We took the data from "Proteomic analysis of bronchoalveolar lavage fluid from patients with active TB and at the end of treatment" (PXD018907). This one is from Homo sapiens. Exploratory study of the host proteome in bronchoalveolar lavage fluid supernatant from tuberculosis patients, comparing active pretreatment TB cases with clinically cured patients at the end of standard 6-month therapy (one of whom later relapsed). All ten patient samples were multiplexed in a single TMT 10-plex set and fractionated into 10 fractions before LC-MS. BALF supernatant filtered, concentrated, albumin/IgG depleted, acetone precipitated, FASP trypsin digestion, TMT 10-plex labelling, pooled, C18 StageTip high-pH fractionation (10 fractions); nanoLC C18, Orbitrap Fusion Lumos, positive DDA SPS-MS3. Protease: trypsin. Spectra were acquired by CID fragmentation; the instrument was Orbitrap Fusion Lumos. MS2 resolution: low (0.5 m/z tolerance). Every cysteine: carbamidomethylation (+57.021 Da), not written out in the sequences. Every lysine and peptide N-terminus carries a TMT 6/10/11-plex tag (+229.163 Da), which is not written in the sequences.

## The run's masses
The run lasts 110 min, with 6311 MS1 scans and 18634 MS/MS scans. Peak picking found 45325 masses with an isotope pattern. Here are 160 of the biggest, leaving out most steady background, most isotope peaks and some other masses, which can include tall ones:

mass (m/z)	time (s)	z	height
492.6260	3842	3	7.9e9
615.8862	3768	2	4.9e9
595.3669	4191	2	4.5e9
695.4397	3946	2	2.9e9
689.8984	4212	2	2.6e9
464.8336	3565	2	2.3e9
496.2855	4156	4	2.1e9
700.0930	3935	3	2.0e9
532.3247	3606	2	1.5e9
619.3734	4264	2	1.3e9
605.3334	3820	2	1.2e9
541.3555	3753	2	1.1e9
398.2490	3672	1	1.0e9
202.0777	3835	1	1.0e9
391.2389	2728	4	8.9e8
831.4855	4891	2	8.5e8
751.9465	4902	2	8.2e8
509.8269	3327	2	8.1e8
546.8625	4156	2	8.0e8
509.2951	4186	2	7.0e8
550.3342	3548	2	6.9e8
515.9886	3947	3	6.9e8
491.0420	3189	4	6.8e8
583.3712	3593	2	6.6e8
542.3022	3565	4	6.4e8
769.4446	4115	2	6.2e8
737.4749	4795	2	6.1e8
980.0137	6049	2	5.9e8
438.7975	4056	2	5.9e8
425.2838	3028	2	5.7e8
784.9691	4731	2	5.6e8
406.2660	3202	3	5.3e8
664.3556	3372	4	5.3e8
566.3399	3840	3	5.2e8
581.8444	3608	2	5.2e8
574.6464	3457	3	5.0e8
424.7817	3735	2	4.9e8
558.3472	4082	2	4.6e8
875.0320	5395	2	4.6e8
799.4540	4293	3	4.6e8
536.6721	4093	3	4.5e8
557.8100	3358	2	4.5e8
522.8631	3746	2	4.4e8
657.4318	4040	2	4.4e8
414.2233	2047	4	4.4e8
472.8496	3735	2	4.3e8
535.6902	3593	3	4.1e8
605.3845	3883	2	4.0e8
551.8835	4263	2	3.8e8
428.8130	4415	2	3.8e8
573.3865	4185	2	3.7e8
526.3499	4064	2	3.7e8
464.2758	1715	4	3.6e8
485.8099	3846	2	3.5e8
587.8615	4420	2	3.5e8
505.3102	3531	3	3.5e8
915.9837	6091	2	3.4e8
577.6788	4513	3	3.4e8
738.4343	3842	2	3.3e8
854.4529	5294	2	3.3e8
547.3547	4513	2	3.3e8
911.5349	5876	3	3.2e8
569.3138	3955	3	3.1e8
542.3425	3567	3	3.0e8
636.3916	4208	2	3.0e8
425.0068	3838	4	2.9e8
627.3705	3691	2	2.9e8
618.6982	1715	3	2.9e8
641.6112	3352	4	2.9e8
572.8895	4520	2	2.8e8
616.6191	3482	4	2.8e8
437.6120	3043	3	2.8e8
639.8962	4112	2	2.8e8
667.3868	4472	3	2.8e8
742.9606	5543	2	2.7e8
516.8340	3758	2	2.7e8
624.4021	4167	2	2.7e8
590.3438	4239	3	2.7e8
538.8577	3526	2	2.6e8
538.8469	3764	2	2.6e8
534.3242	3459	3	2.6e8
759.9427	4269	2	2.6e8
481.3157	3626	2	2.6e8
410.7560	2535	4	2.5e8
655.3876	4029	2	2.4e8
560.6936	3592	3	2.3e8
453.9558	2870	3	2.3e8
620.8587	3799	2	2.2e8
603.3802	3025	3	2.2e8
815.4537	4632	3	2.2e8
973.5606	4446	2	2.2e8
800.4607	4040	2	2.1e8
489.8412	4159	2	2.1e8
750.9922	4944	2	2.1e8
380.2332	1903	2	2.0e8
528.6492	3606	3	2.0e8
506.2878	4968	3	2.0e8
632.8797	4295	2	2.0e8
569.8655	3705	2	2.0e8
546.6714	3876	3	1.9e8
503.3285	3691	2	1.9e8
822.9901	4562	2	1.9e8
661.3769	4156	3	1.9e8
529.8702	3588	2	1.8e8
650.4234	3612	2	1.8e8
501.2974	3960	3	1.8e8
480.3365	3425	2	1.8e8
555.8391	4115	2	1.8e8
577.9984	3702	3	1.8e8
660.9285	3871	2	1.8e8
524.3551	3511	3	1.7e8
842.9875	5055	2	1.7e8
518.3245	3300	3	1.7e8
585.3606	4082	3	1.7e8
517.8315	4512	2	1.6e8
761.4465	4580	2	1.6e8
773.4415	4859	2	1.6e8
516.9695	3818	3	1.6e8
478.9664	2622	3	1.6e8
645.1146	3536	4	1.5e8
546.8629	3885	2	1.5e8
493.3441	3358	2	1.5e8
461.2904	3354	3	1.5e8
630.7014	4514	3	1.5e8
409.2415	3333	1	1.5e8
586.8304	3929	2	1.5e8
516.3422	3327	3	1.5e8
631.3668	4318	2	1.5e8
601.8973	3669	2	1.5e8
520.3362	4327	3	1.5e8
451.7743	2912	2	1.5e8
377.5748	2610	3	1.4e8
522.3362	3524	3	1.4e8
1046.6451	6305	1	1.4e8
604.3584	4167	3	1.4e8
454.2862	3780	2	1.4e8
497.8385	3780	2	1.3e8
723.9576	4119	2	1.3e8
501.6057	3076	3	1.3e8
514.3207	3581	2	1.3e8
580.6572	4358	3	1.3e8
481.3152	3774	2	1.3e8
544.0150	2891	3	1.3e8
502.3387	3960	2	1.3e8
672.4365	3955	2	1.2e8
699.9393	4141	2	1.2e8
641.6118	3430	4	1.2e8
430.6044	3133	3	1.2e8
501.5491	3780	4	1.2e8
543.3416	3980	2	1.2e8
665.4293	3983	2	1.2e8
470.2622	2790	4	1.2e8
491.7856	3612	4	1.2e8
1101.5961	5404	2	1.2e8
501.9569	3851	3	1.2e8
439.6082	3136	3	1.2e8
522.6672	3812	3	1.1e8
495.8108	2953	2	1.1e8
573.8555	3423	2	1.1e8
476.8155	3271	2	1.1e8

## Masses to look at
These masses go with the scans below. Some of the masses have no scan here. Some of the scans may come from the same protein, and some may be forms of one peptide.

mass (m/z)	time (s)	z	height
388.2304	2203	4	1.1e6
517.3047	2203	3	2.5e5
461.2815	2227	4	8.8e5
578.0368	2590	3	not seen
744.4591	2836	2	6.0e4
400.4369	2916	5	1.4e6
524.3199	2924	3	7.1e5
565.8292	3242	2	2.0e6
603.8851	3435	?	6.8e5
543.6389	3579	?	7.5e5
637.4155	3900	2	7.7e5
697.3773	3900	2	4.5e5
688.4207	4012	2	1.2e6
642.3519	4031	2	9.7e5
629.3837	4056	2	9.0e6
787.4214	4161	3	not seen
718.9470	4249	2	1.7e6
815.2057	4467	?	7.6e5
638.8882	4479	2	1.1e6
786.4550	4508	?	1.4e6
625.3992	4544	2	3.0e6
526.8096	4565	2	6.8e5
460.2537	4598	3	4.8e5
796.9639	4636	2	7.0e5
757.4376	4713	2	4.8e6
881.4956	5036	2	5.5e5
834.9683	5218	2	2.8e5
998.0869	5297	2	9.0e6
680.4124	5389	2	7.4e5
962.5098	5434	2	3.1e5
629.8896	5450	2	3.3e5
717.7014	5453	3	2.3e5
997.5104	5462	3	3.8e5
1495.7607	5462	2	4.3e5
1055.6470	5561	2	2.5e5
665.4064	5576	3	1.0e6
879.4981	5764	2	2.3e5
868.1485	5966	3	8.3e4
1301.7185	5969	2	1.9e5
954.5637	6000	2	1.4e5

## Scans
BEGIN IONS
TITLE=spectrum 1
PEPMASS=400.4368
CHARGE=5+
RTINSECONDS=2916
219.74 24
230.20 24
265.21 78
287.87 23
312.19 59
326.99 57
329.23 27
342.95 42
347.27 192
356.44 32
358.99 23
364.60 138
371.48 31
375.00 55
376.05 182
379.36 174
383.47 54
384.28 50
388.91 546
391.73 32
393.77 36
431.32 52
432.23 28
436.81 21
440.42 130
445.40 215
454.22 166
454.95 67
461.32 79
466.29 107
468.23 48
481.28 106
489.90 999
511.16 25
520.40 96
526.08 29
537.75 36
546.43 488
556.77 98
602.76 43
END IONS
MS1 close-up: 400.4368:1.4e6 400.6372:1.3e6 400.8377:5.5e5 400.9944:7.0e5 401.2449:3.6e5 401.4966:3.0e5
Peak identities: [(312.19, "y2 +HR"), (440.42, "y3 +Q"), (461.32, "y7++"), (489.90, "y8++ +G"), (546.43, "y9++ +L"), (364.60, "y9+++"), (329.23, "b1 +V"), (466.29, "b2 +H"), (347.27, "b4++ +LN"), (454.22, "b6++ +TL"), (520.40, "b12+++")]
Best match: VHLNTLLGERPVQHR (very high, 99%)

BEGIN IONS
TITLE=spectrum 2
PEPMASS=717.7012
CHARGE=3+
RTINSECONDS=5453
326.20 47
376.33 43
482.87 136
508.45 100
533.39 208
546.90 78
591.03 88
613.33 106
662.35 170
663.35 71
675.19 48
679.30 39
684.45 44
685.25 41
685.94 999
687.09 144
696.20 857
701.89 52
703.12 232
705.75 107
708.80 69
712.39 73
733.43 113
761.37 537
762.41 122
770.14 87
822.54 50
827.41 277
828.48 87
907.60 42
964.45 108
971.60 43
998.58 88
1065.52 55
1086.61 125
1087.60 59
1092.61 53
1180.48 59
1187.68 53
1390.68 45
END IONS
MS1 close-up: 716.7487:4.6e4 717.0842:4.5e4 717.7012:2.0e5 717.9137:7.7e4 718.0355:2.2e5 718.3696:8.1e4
Peak identities: [(613.33, "y4"), (712.39, "y5 +V"), (827.41, "y6 +D"), (964.45, "y7 +H"), (482.87, "y7++"), (1065.52, "y8 +T"), (533.39, "y8++"), (1180.48, "y9 +D"), (591.03, "y9++"), (1390.68, "y11 +PL"), (696.20, "y11++"), (822.54, "y14++ +PGV"), (508.45, "b2 +MF"), (662.35, "b4 +PG"), (761.37, "b5 +V"), (971.60, "b7 +PL"), (1086.61, "b8 +D"), (1187.68, "b9 +T"), (770.14, "b12++ +HDV"), (907.60, "b14++ +FQ"), (733.43, "a5"), (663.35, "b4 iso1"), (762.41, "b5 iso1"), (828.48, "y6 iso1"), (1087.60, "b8 iso1")]
Best match: MFPGVPLDTHDVFQYR (very high, 99%)

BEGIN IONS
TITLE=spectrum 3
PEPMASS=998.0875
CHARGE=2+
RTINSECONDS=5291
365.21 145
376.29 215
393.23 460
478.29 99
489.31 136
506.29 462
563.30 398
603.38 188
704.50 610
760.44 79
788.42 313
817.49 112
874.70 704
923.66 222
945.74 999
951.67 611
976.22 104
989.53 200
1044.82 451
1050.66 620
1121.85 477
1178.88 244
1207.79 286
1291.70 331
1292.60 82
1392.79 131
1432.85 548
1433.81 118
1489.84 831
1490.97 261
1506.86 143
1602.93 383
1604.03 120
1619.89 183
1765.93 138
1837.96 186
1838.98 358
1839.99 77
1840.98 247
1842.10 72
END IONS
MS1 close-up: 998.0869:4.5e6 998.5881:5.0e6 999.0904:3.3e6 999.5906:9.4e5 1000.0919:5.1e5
Peak identities: [(376.29, "y1 +K"), (489.31, "y2 +L"), (603.38, "y3 +N"), (704.50, "y4 +T"), (817.49, "y5 +I"), (874.70, "y6 +G"), (945.74, "y7 +A"), (1044.82, "y8 +V"), (1207.79, "y9 +Y"), (1432.85, "y11 +PQ"), (1489.84, "y12 +G"), (1602.93, "y13 +L"), (393.23, "b1 +Y"), (506.29, "b2 +L"), (563.30, "b3 +G"), (788.42, "b5 +PQ"), (951.67, "b6 +Y"), (1050.66, "b7 +V"), (1121.85, "b8 +A"), (1178.88, "b9 +G"), (1291.70, "b10 +I"), (1392.79, "b11 +T"), (1506.86, "b12 +N"), (1619.89, "b13 +L"), (365.21, "a1"), (478.29, "a2"), (760.44, "a5"), (923.66, "a6"), (1292.60, "b10 iso1"), (1433.81, "y11 iso1"), (1490.97, "y12 iso1"), (1604.03, "y13 iso1")]
Best match: YLGPQYVAGITNLK (very high, 99%)

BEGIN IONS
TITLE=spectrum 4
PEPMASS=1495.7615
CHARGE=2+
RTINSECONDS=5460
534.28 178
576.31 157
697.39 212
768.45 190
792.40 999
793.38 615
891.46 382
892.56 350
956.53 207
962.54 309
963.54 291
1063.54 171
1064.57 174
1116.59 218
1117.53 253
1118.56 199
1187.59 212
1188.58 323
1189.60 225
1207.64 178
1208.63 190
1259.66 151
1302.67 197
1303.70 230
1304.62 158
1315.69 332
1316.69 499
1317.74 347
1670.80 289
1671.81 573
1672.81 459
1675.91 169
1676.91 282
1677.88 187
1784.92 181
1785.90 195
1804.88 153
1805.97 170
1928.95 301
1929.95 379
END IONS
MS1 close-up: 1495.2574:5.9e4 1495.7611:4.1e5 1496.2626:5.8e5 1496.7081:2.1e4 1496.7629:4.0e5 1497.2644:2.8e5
Peak identities: [(534.28, "y3 +TGK"), (697.39, "y4 +Y"), (768.45, "y5 +A"), (956.53, "y7 +GM"), (1116.59, "y8 +C"), (1187.59, "y9 +A"), (1315.69, "y11 +GA"), (1670.80, "y15"), (576.31, "b3 +QAF"), (792.40, "b5 +TD"), (891.46, "b6 +V"), (962.54, "b7 +A"), (1063.54, "b8 +T"), (1207.64, "b10 +GS"), (1675.91, "b15"), (1302.67, "b11-H2O"), (1303.70, "b11-NH3"), (793.38, "b5 iso1"), (1304.62, "b11-NH3 iso1")]
Best match: QAFTDVATGSLGQGLGAACGMAYTGK (very high, 99%)

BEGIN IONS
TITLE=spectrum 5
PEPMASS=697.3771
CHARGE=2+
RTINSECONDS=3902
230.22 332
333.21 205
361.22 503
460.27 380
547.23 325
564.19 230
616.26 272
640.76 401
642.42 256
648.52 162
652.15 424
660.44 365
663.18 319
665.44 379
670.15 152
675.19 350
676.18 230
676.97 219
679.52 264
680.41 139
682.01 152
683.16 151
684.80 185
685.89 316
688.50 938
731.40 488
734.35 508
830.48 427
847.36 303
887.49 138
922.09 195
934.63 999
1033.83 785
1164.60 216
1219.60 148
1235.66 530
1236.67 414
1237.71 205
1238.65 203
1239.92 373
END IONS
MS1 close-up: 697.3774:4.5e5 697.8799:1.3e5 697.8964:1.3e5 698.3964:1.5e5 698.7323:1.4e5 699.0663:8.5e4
Peak identities: [(564.19, "y5"), (663.18, "y6 +V"), (734.35, "y7 +A"), (847.36, "y8 +I"), (934.63, "y9 +S"), (361.22, "b1 +M"), (460.27, "b2 +V"), (547.23, "b3 +S"), (660.44, "b4 +I"), (731.40, "b5 +A"), (830.48, "b6 +V"), (887.49, "b7 +G"), (1219.60, "b10 +CAT"), (642.42, "b4-H2O"), (333.21, "a1"), (688.50, "precursor-H2O++")]
Best match: MVSIAVGCATR (very high, 99%)

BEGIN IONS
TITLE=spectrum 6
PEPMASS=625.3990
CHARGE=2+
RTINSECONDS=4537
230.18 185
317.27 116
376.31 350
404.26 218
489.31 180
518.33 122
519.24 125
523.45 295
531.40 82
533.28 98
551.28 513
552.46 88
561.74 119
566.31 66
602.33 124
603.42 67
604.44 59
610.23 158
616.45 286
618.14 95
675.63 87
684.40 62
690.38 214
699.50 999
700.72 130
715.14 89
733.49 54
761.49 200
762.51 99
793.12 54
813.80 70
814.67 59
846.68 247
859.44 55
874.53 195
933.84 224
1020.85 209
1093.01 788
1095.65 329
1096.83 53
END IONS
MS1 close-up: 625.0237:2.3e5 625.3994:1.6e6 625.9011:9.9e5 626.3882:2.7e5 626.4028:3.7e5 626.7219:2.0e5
Peak identities: [(489.31, "y2 +LK"), (602.33, "y3 +L"), (699.50, "y4 +P"), (846.68, "y5 +F"), (317.27, "b1 +S"), (404.26, "b2 +S"), (551.28, "b3 +F"), (761.49, "b5 +PL"), (874.53, "b6 +L"), (533.28, "b3-H2O"), (523.45, "a3"), (733.49, "a5"), (376.31, "y1 or a2"), (616.45, "precursor-H2O++"), (552.46, "b3 iso1"), (762.51, "b5 iso1")]
Best match: SSFPLLK (very high, 99%)

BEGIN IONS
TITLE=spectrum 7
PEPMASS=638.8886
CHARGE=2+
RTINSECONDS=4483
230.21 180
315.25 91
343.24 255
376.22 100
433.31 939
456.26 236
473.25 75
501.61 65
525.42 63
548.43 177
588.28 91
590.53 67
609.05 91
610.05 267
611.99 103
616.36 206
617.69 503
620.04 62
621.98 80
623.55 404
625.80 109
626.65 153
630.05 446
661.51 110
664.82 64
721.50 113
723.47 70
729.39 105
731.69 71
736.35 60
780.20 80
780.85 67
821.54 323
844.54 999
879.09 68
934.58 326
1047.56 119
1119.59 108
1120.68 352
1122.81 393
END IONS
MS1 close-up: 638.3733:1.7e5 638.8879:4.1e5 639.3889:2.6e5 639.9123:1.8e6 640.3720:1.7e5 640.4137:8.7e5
Peak identities: [(376.22, "y1 +K"), (433.31, "y2 +G"), (548.43, "y3 +D"), (661.51, "y4 +L"), (821.54, "y5 +C"), (934.58, "y6 +L"), (343.24, "b1 +L"), (456.26, "b2 +L"), (616.36, "b3 +C"), (729.39, "b4 +L"), (844.54, "b5 +D"), (315.25, "a1"), (588.28, "a3"), (630.05, "precursor-H2O++")]
Best match: LLCLDGK (very high, 99%)

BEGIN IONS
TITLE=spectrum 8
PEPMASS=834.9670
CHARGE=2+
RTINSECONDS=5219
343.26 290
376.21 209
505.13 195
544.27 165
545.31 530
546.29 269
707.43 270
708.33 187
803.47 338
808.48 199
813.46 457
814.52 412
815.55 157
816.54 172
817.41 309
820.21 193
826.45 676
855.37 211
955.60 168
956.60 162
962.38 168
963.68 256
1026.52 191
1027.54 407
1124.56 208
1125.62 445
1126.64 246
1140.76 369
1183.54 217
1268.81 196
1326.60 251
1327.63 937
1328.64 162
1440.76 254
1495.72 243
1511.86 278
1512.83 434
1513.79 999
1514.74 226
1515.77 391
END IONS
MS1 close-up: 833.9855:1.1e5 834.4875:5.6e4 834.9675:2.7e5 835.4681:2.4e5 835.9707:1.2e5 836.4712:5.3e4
Peak identities: [(962.38, "y8"), (1125.62, "y9 +Y"), (1326.60, "y12 +GSG"), (343.26, "b1 +L"), (544.27, "b4 +GSG"), (707.43, "b5 +Y"), (955.60, "b7 +FT"), (1026.52, "b8 +A"), (1126.64, "y9 iso1")]
Best match: LGSGYFTAIQNLR (very high, 99%)

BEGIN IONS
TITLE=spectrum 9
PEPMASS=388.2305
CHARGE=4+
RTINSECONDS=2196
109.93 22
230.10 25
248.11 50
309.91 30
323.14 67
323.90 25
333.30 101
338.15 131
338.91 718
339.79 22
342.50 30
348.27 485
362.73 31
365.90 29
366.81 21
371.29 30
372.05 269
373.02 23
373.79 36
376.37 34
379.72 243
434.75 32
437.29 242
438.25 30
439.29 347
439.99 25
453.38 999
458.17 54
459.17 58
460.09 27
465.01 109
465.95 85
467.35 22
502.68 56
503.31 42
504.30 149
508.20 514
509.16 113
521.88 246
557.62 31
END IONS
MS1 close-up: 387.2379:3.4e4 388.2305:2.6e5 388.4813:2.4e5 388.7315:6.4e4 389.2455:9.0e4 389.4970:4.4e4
Peak identities: [(338.15, "y2 +YR"), (437.29, "y3 +V"), (508.20, "y4 +A"), (379.72, "b3++ +KGN"), (453.38, "b4++ +F"), (521.88, "b5++ +H"), (348.27, "b5+++"), (372.05, "b6+++ +A"), (109.93, "H immonium"), (438.25, "y3 iso1"), (509.16, "y4 iso1")]
Best match: KGNFHAVYR (very high, 99%)

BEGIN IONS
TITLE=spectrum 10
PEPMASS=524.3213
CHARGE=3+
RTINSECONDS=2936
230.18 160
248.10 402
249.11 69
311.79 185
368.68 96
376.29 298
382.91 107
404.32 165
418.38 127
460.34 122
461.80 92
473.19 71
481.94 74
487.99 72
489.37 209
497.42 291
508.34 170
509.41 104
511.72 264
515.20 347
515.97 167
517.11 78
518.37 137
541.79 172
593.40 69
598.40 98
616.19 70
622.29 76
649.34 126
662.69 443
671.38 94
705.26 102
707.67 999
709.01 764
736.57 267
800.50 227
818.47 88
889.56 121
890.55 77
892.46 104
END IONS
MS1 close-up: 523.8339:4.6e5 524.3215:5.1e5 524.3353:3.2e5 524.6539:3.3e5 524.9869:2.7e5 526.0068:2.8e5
Peak identities: [(376.29, "y1 +K"), (489.37, "y2 +I"), (649.34, "y3 +C"), (515.20, "y7++"), (461.80, "b7++"), (541.79, "b8++ +C"), (598.40, "b9++ +I"), (368.68, "b5++ or y4++"), (418.38, "y5++ or b6++"), (736.57, "b5 or y4"), (818.47, "y5-NH3 or b6-NH3"), (518.37, "precursor-H2O+++")]
Best match: VRGPPVSCIK (very high, 99%)

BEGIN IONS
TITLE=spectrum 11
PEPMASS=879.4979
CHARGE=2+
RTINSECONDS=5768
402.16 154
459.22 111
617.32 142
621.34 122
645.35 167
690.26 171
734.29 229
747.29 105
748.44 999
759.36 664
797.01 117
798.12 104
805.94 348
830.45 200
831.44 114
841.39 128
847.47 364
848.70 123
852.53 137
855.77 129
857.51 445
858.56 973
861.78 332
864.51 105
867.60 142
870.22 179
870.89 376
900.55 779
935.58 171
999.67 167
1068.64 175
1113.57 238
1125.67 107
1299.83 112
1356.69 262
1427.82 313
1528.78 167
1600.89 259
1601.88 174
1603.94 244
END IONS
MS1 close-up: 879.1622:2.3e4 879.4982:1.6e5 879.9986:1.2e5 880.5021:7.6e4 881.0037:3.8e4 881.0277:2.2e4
Peak identities: [(690.26, "y6"), (900.55, "y8 +PI"), (999.67, "y9 +V"), (1113.57, "y10 +N"), (1299.83, "y11 +W"), (1356.69, "y12 +G"), (1427.82, "y13 +A"), (459.22, "b3 +TAG"), (645.35, "b4 +W"), (759.36, "b5 +N"), (858.56, "b6 +V"), (1068.64, "b8 +PI"), (1125.67, "b9 +G"), (748.44, "b12++ +TLR"), (797.01, "b13++ +P"), (841.39, "b6-NH3"), (617.32, "a4"), (830.45, "a6"), (870.89, "precursor-H2O++")]
Best match: TAGWNVPIGTLRPF (very high, 99%)

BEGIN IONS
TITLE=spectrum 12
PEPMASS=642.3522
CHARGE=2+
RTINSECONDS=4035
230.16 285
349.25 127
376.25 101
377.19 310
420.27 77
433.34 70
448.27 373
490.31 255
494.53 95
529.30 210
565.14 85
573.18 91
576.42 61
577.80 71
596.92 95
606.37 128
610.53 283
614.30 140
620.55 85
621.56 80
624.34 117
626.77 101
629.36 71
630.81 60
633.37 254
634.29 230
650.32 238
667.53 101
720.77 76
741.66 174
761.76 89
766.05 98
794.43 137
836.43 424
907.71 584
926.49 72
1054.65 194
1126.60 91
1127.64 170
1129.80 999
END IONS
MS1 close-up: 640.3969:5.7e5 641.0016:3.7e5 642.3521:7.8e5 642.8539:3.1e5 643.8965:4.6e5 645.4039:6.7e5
Peak identities: [(376.25, "y1 +K"), (433.34, "y2 +G"), (490.31, "y3 +G"), (650.32, "y4 +C"), (836.43, "y5 +W"), (377.19, "b1 +F"), (448.27, "b2 +A"), (794.43, "b4 +WC"), (349.25, "a1"), (420.27, "a2"), (606.37, "a3"), (633.37, "precursor-H2O++")]
Best match: FAWCGGK (very high, 99%)

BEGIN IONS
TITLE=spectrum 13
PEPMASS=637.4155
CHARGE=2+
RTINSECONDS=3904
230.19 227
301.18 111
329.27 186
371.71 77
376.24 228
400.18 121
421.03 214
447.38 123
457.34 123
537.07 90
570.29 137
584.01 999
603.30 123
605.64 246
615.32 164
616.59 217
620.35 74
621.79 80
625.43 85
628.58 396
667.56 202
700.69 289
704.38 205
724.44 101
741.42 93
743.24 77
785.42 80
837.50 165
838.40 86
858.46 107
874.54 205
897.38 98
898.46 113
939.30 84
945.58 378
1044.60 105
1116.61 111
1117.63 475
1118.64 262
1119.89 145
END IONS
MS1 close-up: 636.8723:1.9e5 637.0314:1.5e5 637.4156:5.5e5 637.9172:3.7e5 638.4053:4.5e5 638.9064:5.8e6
Compared with scan 3, this peptide measures about 721.34 Da lighter. The peaks in common include scan 3's y1, y3, y4, y6 and y7. Moved by the same mass: scan 3's b7 to 329.27 (b1 here), b8 to 400.18 (b2 here), b9 to 457.34 (b3 here), b10 to 570.29 (b4 here), b12 to 785.42 (b6 here).
Peak identities: [(376.24, "y1 +K"), (603.30, "y3 +NL"), (704.38, "y4 +T"), (874.54, "y6 +GI"), (945.58, "y7 +A"), (329.27, "b1 +V"), (400.18, "b2 +A"), (457.34, "b3 +G"), (570.29, "b4 +I"), (785.42, "b6 +TN"), (898.46, "b7 +L"), (301.18, "a1"), (628.58, "precursor-H2O++")]
Best match: VAGITNLK (very high, 99%)

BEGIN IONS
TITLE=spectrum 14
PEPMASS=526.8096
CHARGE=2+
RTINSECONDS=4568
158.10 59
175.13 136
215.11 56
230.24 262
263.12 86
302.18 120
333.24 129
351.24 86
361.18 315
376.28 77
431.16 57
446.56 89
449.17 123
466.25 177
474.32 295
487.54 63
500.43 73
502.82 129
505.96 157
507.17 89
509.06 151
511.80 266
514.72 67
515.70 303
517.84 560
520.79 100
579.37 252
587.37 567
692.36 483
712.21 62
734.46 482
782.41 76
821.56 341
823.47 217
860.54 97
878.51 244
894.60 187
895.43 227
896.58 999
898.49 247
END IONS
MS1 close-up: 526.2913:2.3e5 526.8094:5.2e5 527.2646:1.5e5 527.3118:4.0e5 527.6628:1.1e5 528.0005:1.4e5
Peak identities: [(175.13, "y1 +R"), (466.25, "y4 +FSG"), (579.37, "y5 +L"), (692.36, "y6 +L"), (361.18, "b1 +M"), (474.32, "b2 +L"), (587.37, "b3 +L"), (734.46, "b4 +F"), (821.56, "b5 +S"), (878.51, "b6 +G"), (158.10, "y1-NH3"), (215.11, "y2-NH3"), (302.18, "y3-NH3"), (449.17, "y4-NH3"), (860.54, "b6-H2O"), (333.24, "a1"), (517.84, "precursor-H2O++")]
Best match: MLLFSGR (very high, 99%)

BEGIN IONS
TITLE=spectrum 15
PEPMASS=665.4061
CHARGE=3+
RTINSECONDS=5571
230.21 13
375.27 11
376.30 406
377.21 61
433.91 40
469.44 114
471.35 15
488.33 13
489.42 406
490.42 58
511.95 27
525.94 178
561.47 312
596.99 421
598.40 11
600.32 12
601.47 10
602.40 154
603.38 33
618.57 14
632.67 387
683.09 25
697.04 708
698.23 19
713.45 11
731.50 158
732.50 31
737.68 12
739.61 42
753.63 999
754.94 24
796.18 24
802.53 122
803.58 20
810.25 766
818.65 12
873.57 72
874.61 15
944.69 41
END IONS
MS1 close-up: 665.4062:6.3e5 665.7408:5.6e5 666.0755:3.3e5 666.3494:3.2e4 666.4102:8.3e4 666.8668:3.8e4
Peak identities: [(376.30, "y1 +K"), (489.42, "y2 +L"), (602.40, "y3 +L"), (731.50, "y4 +E"), (802.53, "y5 +A"), (873.57, "y6 +A"), (944.69, "y7 +A"), (754.94, "y12++"), (433.91, "b6++"), (469.44, "b7++ +A"), (525.94, "b8++ +L"), (561.47, "b9++ +A"), (596.99, "b10++ +A"), (632.67, "b11++ +A"), (697.04, "b12++ +E"), (753.63, "b13++ +L"), (810.25, "b14++ +L"), (796.18, "y13-H2O++"), (377.21, "y1 iso1"), (490.42, "y2 iso1"), (603.38, "y3 iso1"), (732.50, "y4 iso1"), (803.58, "y5 iso1"), (874.61, "y6 iso1")]
Best match: GVTLHEALAAAELLK (very high, 99%)

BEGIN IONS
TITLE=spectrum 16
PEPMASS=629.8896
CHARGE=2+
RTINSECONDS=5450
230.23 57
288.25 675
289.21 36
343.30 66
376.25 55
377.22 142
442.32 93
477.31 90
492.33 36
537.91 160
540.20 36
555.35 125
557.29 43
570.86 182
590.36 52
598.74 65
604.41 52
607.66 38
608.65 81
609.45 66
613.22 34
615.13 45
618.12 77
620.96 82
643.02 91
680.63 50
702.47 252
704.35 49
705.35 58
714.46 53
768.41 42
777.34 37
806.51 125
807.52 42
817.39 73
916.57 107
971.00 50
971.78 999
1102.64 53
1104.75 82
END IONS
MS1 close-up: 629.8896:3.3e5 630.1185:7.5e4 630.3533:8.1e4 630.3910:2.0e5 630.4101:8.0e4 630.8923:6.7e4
Peak identities: [(288.25, "y2 +LR"), (557.29, "y5 +PGD"), (704.35, "y6 +F"), (817.39, "y7 +L"), (916.57, "y8 +V"), (343.30, "b1 +L"), (442.32, "b2 +V"), (555.35, "b3 +L"), (702.47, "b4 +F"), (971.78, "b7 +PGD"), (540.20, "y5-NH3"), (620.96, "precursor-H2O++")]
Best match: LVLFPGDLR (very high, 99%)

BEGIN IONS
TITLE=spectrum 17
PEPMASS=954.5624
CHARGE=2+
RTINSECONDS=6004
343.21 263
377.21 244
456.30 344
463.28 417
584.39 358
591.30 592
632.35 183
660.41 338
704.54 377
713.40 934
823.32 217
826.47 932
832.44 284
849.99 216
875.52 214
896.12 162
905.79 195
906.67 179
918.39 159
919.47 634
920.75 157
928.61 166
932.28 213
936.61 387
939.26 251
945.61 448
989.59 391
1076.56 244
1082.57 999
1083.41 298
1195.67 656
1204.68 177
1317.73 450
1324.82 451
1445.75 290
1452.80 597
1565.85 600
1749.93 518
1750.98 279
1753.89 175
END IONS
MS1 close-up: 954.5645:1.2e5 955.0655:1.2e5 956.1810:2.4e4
Peak identities: [(463.28, "y2 +SK"), (591.30, "y3 +Q"), (704.54, "y4 +I"), (832.44, "y5 +Q"), (919.47, "y6 +S"), (1082.57, "y7 +Y"), (1195.67, "y8 +I"), (1324.82, "y9 +E"), (1452.80, "y10 +Q"), (1565.85, "y11 +I"), (343.21, "b1 +I"), (456.30, "b2 +I"), (584.39, "b3 +Q"), (713.40, "b4 +E"), (826.47, "b5 +I"), (989.59, "b6 +Y"), (1076.56, "b7 +S"), (1204.68, "b8 +Q"), (1317.73, "b9 +I"), (1445.75, "b10 +Q"), (945.61, "precursor-H2O++"), (1083.41, "y7 iso1")]
Best match: IIQEIYSQIQSK (very high, 99%)

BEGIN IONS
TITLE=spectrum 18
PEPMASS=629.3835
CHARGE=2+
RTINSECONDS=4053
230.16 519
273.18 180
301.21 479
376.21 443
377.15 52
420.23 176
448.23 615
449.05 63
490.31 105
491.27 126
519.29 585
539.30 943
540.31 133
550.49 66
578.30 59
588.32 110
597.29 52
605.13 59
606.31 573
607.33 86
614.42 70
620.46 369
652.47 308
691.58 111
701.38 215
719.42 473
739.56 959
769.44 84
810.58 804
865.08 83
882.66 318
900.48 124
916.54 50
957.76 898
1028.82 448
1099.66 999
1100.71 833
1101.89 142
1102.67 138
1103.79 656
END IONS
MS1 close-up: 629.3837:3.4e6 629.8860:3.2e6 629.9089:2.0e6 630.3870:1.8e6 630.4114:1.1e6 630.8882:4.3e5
Peak identities: [(376.21, "y1 +K"), (539.30, "y2 +Y"), (652.47, "y3 +I"), (739.56, "y4 +S"), (810.58, "y5 +A"), (301.21, "b1 +A"), (448.23, "b2 +F"), (519.29, "b3 +A"), (606.31, "b4 +S"), (719.42, "b5 +I"), (588.32, "b4-H2O"), (701.38, "b5-H2O"), (273.18, "a1"), (420.23, "a2"), (491.27, "a3"), (578.30, "a4"), (620.46, "precursor-H2O++"), (377.15, "y1 iso1"), (449.05, "b2 iso1"), (540.31, "y2 iso1"), (607.33, "b4 iso1")]
Best match: AFASIYK (very high, 99%)

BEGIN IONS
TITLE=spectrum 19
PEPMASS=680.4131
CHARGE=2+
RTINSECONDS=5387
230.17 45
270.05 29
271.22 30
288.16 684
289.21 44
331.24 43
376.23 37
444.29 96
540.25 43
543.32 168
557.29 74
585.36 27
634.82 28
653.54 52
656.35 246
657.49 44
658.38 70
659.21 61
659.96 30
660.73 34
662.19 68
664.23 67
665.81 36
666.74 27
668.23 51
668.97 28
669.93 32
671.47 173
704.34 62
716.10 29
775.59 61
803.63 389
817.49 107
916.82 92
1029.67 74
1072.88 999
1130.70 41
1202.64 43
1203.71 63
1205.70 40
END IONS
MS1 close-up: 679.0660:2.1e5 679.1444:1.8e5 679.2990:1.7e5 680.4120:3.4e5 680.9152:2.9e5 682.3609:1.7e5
Compared with scan 16, this peptide measures about 101.05 Da heavier. The peaks in common include that scan's y2, y5, y6, y7 and y8. Shifted by that mass: scan 16's b1 to 444.29 (b2 here), b2 to 543.32 (b3 here), b3 to 656.35 (b4 here), b4 to 803.63 (b5 here), b7 to 1072.88 (b8 here).
Peak identities: [(288.16, "y2 +LR"), (557.29, "y5 +PGD"), (704.34, "y6 +F"), (817.49, "y7 +L"), (916.82, "y8 +V"), (1029.67, "y9 +L"), (331.24, "b1 +T"), (444.29, "b2 +L"), (543.32, "b3 +V"), (656.35, "b4 +L"), (803.63, "b5 +F"), (1072.88, "b8 +PGD"), (271.22, "y2-NH3"), (540.25, "y5-NH3"), (775.59, "a5"), (671.47, "precursor-H2O++"), (657.49, "b4 iso1")]
Best match: TLVLFPGDLR (very high, 99%)

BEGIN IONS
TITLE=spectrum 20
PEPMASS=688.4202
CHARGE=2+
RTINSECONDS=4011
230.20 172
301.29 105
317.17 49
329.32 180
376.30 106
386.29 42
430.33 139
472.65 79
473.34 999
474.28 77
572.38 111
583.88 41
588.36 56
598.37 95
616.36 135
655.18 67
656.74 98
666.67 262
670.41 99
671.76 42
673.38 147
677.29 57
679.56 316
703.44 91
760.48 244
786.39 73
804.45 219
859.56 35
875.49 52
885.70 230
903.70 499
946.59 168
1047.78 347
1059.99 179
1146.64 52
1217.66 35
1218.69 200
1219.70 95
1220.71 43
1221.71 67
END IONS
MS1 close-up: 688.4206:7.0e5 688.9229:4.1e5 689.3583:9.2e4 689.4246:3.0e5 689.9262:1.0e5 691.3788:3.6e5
Peak identities: [(376.30, "y1 +K"), (473.34, "y2 +P"), (572.38, "y3 +V"), (673.38, "y4 +T"), (760.48, "y5 +S"), (946.59, "y6 +W"), (1047.78, "y7 +T"), (329.32, "b1 +V"), (430.33, "b2 +T"), (616.36, "b3 +W"), (703.44, "b4 +S"), (804.45, "b5 +T"), (903.70, "b6 +V"), (598.37, "b3-H2O"), (786.39, "b5-H2O"), (301.29, "a1"), (588.36, "a3"), (875.49, "a6"), (679.56, "precursor-H2O++"), (474.28, "y2 iso1")]
Best match: VTWSTVPK (very high, 99%)

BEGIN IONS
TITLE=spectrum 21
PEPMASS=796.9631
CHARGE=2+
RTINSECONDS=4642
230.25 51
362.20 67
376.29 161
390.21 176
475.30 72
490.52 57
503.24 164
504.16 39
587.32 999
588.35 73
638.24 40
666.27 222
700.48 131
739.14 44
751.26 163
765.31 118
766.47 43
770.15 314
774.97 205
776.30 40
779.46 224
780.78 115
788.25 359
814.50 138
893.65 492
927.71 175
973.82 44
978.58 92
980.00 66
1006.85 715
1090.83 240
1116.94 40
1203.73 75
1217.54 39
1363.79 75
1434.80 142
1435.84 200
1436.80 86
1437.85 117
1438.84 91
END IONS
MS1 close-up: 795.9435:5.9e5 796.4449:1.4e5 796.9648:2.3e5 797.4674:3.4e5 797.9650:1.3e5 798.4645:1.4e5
Peak identities: [(376.29, "y1 +K"), (490.52, "y2 +N"), (587.32, "y3 +P"), (700.48, "y4 +I"), (814.50, "y5 +N"), (927.71, "y6 +L"), (1090.83, "y7 +Y"), (1203.73, "y8 +I"), (390.21, "b1 +C"), (503.24, "b2 +I"), (666.27, "b3 +Y"), (779.46, "b4 +L"), (893.65, "b5 +N"), (1006.85, "b6 +I"), (1217.54, "b8 +PN"), (362.20, "a1"), (475.30, "a2"), (638.24, "a3"), (978.58, "a6"), (788.25, "precursor-H2O++"), (504.16, "b2 iso1"), (588.35, "y3 iso1")]
Best match: CIYLNIPNK (very high, 99%)

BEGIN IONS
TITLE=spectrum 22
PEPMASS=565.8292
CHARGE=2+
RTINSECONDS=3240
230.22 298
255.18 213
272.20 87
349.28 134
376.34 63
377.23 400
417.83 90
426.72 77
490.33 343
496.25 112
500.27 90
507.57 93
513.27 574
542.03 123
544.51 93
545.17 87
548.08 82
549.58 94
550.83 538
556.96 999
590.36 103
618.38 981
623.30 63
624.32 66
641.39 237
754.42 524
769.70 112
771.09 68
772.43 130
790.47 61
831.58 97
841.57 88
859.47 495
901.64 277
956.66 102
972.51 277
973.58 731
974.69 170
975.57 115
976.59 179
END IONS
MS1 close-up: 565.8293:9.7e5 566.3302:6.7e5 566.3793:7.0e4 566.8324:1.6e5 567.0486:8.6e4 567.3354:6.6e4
Peak identities: [(272.20, "y2 +PR"), (513.27, "y5 +PGS"), (641.39, "y6 +Q"), (754.42, "y7 +L"), (377.23, "b1 +F"), (490.33, "b2 +L"), (618.38, "b3 +Q"), (772.43, "b5 +PG"), (859.47, "b6 +S"), (956.66, "b7 +P"), (255.18, "y2-NH3"), (496.25, "y5-NH3"), (623.30, "y6-H2O"), (624.32, "y6-NH3"), (841.57, "b6-H2O"), (349.28, "a1"), (590.36, "a3"), (556.96, "precursor-H2O++")]
Best match: FLQPGSPR (very high, 99%)

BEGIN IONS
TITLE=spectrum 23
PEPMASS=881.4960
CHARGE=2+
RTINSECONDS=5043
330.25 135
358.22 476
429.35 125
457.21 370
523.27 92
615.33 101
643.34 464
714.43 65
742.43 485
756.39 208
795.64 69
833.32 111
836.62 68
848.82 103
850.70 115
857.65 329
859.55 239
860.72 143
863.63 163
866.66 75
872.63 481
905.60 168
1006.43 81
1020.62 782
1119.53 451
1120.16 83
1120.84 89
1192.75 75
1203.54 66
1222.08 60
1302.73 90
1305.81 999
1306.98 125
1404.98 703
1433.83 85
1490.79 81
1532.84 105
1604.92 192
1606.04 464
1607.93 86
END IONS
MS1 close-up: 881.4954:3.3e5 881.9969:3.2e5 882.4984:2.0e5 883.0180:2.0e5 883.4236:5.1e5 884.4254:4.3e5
Peak identities: [(756.39, "y8"), (857.65, "y9 +T"), (1020.62, "y10 +Y"), (1119.53, "y11 +V"), (1305.81, "y12 +W"), (1404.98, "y13 +V"), (358.22, "b1 +Q"), (457.21, "b2 +V"), (643.34, "b3 +W"), (742.43, "b4 +V"), (905.60, "b5 +Y"), (1006.43, "b6 +T"), (1433.83, "b11"), (1490.79, "b12 +G"), (523.27, "y5-H2O"), (1203.54, "b9-H2O"), (1302.73, "b10-H2O"), (330.25, "a1"), (615.33, "a3"), (714.43, "a4"), (429.35, "a2 or y9++"), (872.63, "precursor-H2O++"), (1306.98, "y12 iso1")]
Best match: QVWVYTGASVLGPR (very high, 99%)

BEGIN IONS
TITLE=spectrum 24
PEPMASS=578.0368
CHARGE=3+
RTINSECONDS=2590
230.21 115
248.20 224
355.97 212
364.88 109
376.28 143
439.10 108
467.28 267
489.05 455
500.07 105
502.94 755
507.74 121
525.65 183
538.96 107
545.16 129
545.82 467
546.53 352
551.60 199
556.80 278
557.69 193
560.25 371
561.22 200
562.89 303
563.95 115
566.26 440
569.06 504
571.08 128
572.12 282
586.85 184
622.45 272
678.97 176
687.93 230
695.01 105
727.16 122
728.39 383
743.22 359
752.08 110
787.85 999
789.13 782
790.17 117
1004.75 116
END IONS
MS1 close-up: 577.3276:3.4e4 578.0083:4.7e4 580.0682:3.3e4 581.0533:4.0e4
Peak identities: [(376.28, "y1 +K"), (489.05, "y2 +I"), (560.25, "y3 +A"), (728.39, "y5 +PA"), (364.88, "y5++"), (467.28, "b5++"), (502.94, "b6++ +A"), (551.60, "b7++ +P"), (586.85, "b8++ +A"), (622.45, "b9++ +A"), (678.97, "b10++ +I"), (572.12, "precursor-H2O+++")]
Best match: KTSTGAPAAIK (very high, 99%)

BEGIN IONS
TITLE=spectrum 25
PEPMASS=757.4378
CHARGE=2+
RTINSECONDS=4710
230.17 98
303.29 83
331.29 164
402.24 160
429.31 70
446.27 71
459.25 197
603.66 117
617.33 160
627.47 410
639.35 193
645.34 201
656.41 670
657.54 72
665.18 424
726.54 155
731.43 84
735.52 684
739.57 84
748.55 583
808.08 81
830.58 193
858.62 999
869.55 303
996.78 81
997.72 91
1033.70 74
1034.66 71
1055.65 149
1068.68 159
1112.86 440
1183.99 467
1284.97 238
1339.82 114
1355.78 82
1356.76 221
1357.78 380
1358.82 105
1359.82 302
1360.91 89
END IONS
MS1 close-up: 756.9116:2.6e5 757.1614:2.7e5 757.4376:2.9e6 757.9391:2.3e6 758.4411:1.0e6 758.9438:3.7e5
Relative to scan 11, this peptide measures about 244.12 Da lighter. Shared peaks include that scan's b3, b4, b6 and b8. Moved by the same mass: that scan's y6 to 446.27 (y4 here), y8 to 656.41 (y6 here), y10 to 869.55 (y8 here), y11 to 1055.65 (y9 here), y12 to 1112.86 (y10 here).
Peak identities: [(446.27, "y4"), (656.41, "y6 +PI"), (869.55, "y8 +NV"), (1055.65, "y9 +W"), (1112.86, "y10 +G"), (1183.99, "y11 +A"), (331.29, "b1 +T"), (402.24, "b2 +A"), (459.25, "b3 +G"), (645.34, "b4 +W"), (858.62, "b6 +NV"), (1068.68, "b8 +PI"), (1339.82, "b11 +GTL"), (429.31, "y4-NH3"), (639.35, "y6-NH3"), (627.47, "b4-H2O"), (303.29, "a1"), (617.33, "a4"), (731.43, "a5"), (830.58, "a6"), (748.55, "precursor-H2O++"), (657.54, "y6 iso1")]
Best match: TAGWNVPIGTLR (very high, 99%)

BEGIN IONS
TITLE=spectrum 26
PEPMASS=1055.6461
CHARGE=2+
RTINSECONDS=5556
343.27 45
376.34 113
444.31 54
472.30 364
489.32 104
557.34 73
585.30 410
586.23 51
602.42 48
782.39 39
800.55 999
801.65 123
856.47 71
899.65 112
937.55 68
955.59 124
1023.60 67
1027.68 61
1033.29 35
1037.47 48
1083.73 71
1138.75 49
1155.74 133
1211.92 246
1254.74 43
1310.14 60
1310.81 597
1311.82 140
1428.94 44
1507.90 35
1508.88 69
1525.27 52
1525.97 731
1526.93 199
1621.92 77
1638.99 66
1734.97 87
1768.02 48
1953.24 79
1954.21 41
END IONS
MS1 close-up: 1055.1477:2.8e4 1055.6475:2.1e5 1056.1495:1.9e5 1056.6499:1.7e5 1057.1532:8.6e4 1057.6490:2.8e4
Peak identities: [(376.34, "y1 +K"), (489.32, "y2 +I"), (602.42, "y3 +I"), (800.55, "y5 +PT"), (899.65, "y6 +V"), (1027.68, "y7 +Q"), (1155.74, "y8 +Q"), (1254.74, "y9 +V"), (1428.94, "y11 +SS"), (1525.97, "y12 +P"), (1638.99, "y13 +I"), (1768.02, "y14 +E"), (343.27, "b1 +I"), (472.30, "b2 +E"), (585.30, "b3 +I"), (856.47, "b6 +PSS"), (955.59, "b7 +V"), (1083.73, "b8 +Q"), (1310.81, "b10 +QV"), (1621.92, "b13 +PTI"), (1734.97, "b14 +I"), (782.39, "y5-H2O"), (1138.75, "y8-NH3"), (1507.90, "y12-H2O"), (937.55, "b7-H2O"), (444.31, "a2"), (557.34, "a3"), (586.23, "b3 iso1"), (801.65, "y5 iso1"), (1311.82, "b10 iso1"), (1526.93, "y12 iso1")]
Best match: IEIPSSVQQVPTIIK (very high, 99%)

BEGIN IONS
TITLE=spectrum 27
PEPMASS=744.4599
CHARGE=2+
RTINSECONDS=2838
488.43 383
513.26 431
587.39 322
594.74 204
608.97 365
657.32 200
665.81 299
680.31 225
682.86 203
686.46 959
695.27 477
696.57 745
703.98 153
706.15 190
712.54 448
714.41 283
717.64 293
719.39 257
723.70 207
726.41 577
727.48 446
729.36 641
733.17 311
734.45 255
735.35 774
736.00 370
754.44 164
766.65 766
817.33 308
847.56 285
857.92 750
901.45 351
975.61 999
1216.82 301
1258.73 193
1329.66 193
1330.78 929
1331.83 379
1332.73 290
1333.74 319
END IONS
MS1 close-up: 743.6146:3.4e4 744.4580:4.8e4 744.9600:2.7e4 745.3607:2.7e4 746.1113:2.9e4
Compared with scan 22, this peptide measures about 357.26 Da heavier. The peaks in common include that scan's y5 and y7. Shifted by that mass: that scan's b1 to 734.45 (b2 here), b2 to 847.56 (b3 here), b3 to 975.61 (b4 here), b6 to 1216.82 (b7 here).
Peak identities: [(513.26, "y5"), (754.44, "y7 +LQ"), (901.45, "y8 +F"), (587.39, "b1 +K"), (734.45, "b2 +F"), (847.56, "b3 +L"), (975.61, "b4 +Q"), (488.43, "b4++"), (1216.82, "b7 +PGS"), (608.97, "b7++"), (657.32, "b8++ +P"), (735.35, "precursor-H2O++")]
Best match: KFLQPGSPR (very high, 98%)

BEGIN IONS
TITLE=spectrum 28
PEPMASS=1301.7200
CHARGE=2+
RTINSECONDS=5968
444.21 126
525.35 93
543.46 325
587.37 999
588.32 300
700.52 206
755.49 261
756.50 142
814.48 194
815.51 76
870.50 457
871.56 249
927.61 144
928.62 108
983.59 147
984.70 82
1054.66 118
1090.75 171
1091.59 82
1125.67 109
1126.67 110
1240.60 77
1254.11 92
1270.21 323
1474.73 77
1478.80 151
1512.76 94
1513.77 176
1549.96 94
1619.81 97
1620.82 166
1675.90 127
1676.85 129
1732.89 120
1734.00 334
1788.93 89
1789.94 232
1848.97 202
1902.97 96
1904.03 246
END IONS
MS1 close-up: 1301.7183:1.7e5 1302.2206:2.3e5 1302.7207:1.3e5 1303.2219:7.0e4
Against scan 21, the neutral mass is about 1009.51 Da heavier. Recurring here: scan 21's y3, y4, y5, y6 and y7. Moved by the same mass: scan 21's b2 to 1512.76 (b12 here), b3 to 1675.90 (b13 here), b4 to 1788.93 (b14 here), b5 to 1902.97 (b15 here).
Peak identities: [(587.37, "y3 +PNK"), (700.52, "y4 +I"), (814.48, "y5 +N"), (927.61, "y6 +L"), (1090.75, "y7 +Y"), (1619.81, "y12"), (1732.89, "y13 +I"), (444.21, "b2 +LT"), (543.46, "b3 +V"), (755.49, "b5 +PD"), (870.50, "b6 +D"), (983.59, "b7 +I"), (1054.66, "b8 +A"), (1125.67, "b9 +A"), (1512.76, "b12 +NCI"), (1675.90, "b13 +Y"), (1788.93, "b14 +L"), (1902.97, "b15 +N"), (525.35, "b3-H2O"), (588.32, "y3 iso1"), (756.50, "b5 iso1"), (815.51, "y5 iso1"), (871.56, "b6 iso1"), (928.62, "y6 iso1"), (984.70, "b7 iso1"), (1091.59, "y7 iso1"), (1676.85, "b13 iso1")]
Best match: LTVPDDIAANCIYLNIPNK (very high, 99%)

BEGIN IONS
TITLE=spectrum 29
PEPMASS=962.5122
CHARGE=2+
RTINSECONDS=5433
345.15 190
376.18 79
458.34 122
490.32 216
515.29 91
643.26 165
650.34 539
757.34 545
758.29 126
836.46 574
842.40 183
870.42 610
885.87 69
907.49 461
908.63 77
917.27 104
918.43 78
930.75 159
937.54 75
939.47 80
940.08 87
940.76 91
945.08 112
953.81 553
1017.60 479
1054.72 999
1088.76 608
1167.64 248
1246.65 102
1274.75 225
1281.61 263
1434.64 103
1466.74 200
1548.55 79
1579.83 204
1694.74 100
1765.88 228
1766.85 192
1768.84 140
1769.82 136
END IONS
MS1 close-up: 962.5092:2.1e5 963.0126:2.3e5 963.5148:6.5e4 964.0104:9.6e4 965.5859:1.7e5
Against scan 12, this peptide measures about 640.32 Da heavier. Shared peaks include scan 12's y1, y3, y4 and y5. Shifted by that mass: that scan's b1 to 1017.60 (b7 here), b2 to 1088.76 (b8 here), b4 to 1434.64 (b10 here).
Peak identities: [(376.18, "y1 +K"), (490.32, "y3 +GG"), (650.34, "y4 +C"), (836.46, "y5 +W"), (907.49, "y6 +A"), (1054.72, "y7 +F"), (1167.64, "y8 +I"), (1281.61, "y9 +N"), (1466.74, "y11 +GQ"), (1579.83, "y12 +L"), (345.15, "b1 +D"), (458.34, "b2 +L"), (515.29, "b3 +G"), (643.26, "b4 +Q"), (757.34, "b5 +N"), (870.42, "b6 +I"), (1017.60, "b7 +F"), (1088.76, "b8 +A"), (1274.75, "b9 +W"), (1434.64, "b10 +C"), (1246.65, "a9"), (953.81, "precursor-H2O++"), (758.29, "b5 iso1"), (908.63, "y6 iso1")]
Best match: DLGQNIFAWCGGK (very high, 99%)

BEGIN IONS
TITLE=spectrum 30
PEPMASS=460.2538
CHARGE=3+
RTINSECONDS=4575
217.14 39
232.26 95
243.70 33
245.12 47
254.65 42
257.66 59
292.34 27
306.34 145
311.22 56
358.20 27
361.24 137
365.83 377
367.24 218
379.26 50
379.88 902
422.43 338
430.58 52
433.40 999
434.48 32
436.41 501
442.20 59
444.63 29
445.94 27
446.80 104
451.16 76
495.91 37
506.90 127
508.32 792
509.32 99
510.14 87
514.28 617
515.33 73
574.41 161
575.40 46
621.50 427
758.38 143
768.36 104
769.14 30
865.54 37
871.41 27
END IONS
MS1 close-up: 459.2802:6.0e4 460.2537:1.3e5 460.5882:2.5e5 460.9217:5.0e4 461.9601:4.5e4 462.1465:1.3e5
Peak identities: [(232.26, "y2 +GR"), (361.24, "y3 +E"), (508.32, "y4 +F"), (254.65, "y4++"), (621.50, "y5 +I"), (311.22, "y5++"), (768.36, "y6 +F"), (865.54, "y7 +P"), (433.40, "y7++"), (506.90, "y8++ +F"), (367.24, "b1 +H"), (514.28, "b2 +F"), (257.66, "b2++"), (306.34, "b3++ +P"), (758.38, "b4 +F"), (379.88, "b4++"), (871.41, "b5 +I"), (436.41, "b5++"), (574.41, "b7++ +FE"), (509.32, "y4 iso1"), (515.33, "b2 iso1")]
Best match: HFPFIFEGR (very high, 99%)

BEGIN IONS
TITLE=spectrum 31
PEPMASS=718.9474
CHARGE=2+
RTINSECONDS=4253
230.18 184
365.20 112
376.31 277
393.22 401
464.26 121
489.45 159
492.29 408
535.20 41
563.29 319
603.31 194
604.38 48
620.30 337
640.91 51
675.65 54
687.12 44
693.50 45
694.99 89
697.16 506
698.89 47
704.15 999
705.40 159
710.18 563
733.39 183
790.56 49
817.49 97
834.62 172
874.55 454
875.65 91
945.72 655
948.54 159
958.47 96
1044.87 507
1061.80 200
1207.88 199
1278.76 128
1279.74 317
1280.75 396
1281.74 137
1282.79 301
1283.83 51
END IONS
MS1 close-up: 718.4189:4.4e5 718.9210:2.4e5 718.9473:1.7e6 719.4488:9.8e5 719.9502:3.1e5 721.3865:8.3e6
Relative to scan 13, the neutral mass is about 163.06 Da heavier. Shared peaks include scan 13's y1, y3, y4, y6 and y7. Shifted by that mass: scan 13's b1 to 492.29 (b2 here), b2 to 563.29 (b3 here), b3 to 620.30 (b4 here), b4 to 733.39 (b5 here), b6 to 948.54 (b7 here).
Peak identities: [(376.31, "y1 +K"), (489.45, "y2 +L"), (603.31, "y3 +N"), (704.15, "y4 +T"), (817.49, "y5 +I"), (874.55, "y6 +G"), (945.72, "y7 +A"), (1044.87, "y8 +V"), (393.22, "b1 +Y"), (492.29, "b2 +V"), (563.29, "b3 +A"), (620.30, "b4 +G"), (733.39, "b5 +I"), (834.62, "b6 +T"), (948.54, "b7 +N"), (1061.80, "b8 +L"), (365.20, "a1"), (464.26, "a2"), (535.20, "a3"), (710.18, "precursor-H2O++"), (604.38, "y3 iso1"), (875.65, "y6 iso1")]
Best match: YVAGITNLK (very high, 99%)

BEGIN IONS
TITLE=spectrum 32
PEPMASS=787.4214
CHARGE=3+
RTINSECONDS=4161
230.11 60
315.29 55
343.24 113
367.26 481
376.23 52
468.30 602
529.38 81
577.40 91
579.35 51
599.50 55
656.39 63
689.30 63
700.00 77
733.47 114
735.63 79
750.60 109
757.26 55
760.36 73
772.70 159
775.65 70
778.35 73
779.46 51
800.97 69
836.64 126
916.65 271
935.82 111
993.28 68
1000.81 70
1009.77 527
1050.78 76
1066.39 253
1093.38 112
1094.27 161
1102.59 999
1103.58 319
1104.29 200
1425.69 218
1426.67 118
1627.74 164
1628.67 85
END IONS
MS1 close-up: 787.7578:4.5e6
Peak identities: [(376.23, "y1 +K"), (733.47, "y2 +K"), (367.26, "y2++"), (935.82, "y4 +SD"), (468.30, "y4++"), (1050.78, "y5 +D"), (599.50, "y6++ +F"), (700.00, "y8++ +SN"), (750.60, "y9++ +T"), (800.97, "y10++ +T"), (836.64, "y11++ +A"), (916.65, "y12++ +C"), (1009.77, "y13++ +W"), (343.24, "b1 +L"), (529.38, "b2 +W"), (689.30, "b3 +C"), (760.36, "b4 +A"), (1425.69, "b10"), (1627.74, "b12 +SD"), (993.28, "b13++ +K"), (315.29, "a1"), (1426.67, "b10 iso1"), (1628.67, "b12 iso1")]
Best match: LWCATTSNFDSDKK (very high, 99%)

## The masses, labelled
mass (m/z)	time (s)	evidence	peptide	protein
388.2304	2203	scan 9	KGNFHAVYR	S100A8
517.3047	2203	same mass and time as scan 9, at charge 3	KGNFHAVYR	S100A8
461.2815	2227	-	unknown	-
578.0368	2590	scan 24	KTSTGAPAAIK	CAPG
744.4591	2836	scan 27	KFLQPGSPR	GSTA1 (or a close relative)
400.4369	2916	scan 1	VHLNTLLGERPVQHR	CAPG
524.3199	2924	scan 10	VRGPPVSCIK	LTF
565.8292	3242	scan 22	FLQPGSPR	GSTA1 (or a close relative)
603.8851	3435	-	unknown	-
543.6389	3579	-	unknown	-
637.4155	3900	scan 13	VAGITNLK	LTF
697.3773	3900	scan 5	MVSIAVGCATR	TKT
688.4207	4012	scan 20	VTWSTVPK	CHL1
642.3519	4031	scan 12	FAWCGGK	CAPG
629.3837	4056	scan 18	AFASIYK	TKT
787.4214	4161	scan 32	LWCATTSNFDSDKK	MMP9
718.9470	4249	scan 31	YVAGITNLK	LTF
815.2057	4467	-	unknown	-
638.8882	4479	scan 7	LLCLDGK	LTF
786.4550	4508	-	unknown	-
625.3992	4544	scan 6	SSFPLLK	GSTA1 (or a close relative)
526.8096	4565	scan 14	MLLFSGR	MMP9
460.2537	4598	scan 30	HFPFIFEGR	MMP9
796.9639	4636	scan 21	CIYLNIPNK	DDAH1
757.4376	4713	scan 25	TAGWNVPIGTLR	LTF
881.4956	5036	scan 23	QVWVYTGASVLGPR	MMP9
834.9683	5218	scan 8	LGSGYFTAIQNLR	LTF
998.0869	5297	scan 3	YLGPQYVAGITNLK	LTF
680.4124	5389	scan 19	TLVLFPGDLR	MMP9
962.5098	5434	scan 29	DLGQNIFAWCGGK	CAPG
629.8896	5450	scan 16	LVLFPGDLR	MMP9
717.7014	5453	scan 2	MFPGVPLDTHDVFQYR	MMP9
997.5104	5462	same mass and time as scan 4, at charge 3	QAFTDVATGSLGQGLGAACGMAYTGK	TKT
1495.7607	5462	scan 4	QAFTDVATGSLGQGLGAACGMAYTGK	TKT
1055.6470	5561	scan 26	IEIPSSVQQVPTIIK	CHL1
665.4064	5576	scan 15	GVTLHEALAAAELLK	TKT
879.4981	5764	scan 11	TAGWNVPIGTLRPF	LTF
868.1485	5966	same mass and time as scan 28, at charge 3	LTVPDDIAANCIYLNIPNK	DDAH1
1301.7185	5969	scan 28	LTVPDDIAANCIYLNIPNK	DDAH1
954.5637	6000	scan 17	IIQEIYSQIQSK	TKT

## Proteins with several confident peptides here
- Scans 1, 12, 24 and 29: 4 peptides of Macrophage-capping protein (CAPG, P40121). These scans cover residues 82-96, 127-137 and 169-181 of its 348 residues.
- Scans 2, 14, 16, 19, 23, 30 and 32: 7 peptides of Matrix metalloproteinase-9 (MMP9, P14780). These scans cover residues 27-36, 231-239, 371-384, 586-599, 624-630 and 653-668 of its 707 residues.
- Scans 3, 7, 8, 10, 11, 13, 25 and 31: 8 peptides of Lactotransferrin (LTF, P02788). These scans cover residues 48-57, 141-154, 339-351, 592-598 and 681-694 of its 710 residues.
- Scans 4, 5, 15, 17 and 18: 5 peptides of Transketolase (TKT, P29401). These scans cover residues 115-140, 168-174, 270-281, 369-379 and 509-523 of its 623 residues.
- Scans 6, 22 and 27: 3 peptides of Glutathione S-transferase A1 (GSTA1, P08263). These scans cover residues 176-182 and 196-204 of its 222 residues. Each could also come from a close relative.
- Scans 20 and 26: 2 peptides of Neural cell adhesion molecule L1-like protein (CHL1, O00533). These scans cover residues 25-39 and 828-835 of its 1208 residues.
- Scans 21 and 28: 2 peptides of N(G),N(G)-dimethylarginine dimethylaminohydrolase 1 (DDAH1, O94760). These scans cover residues 212-230 of its 285 residues.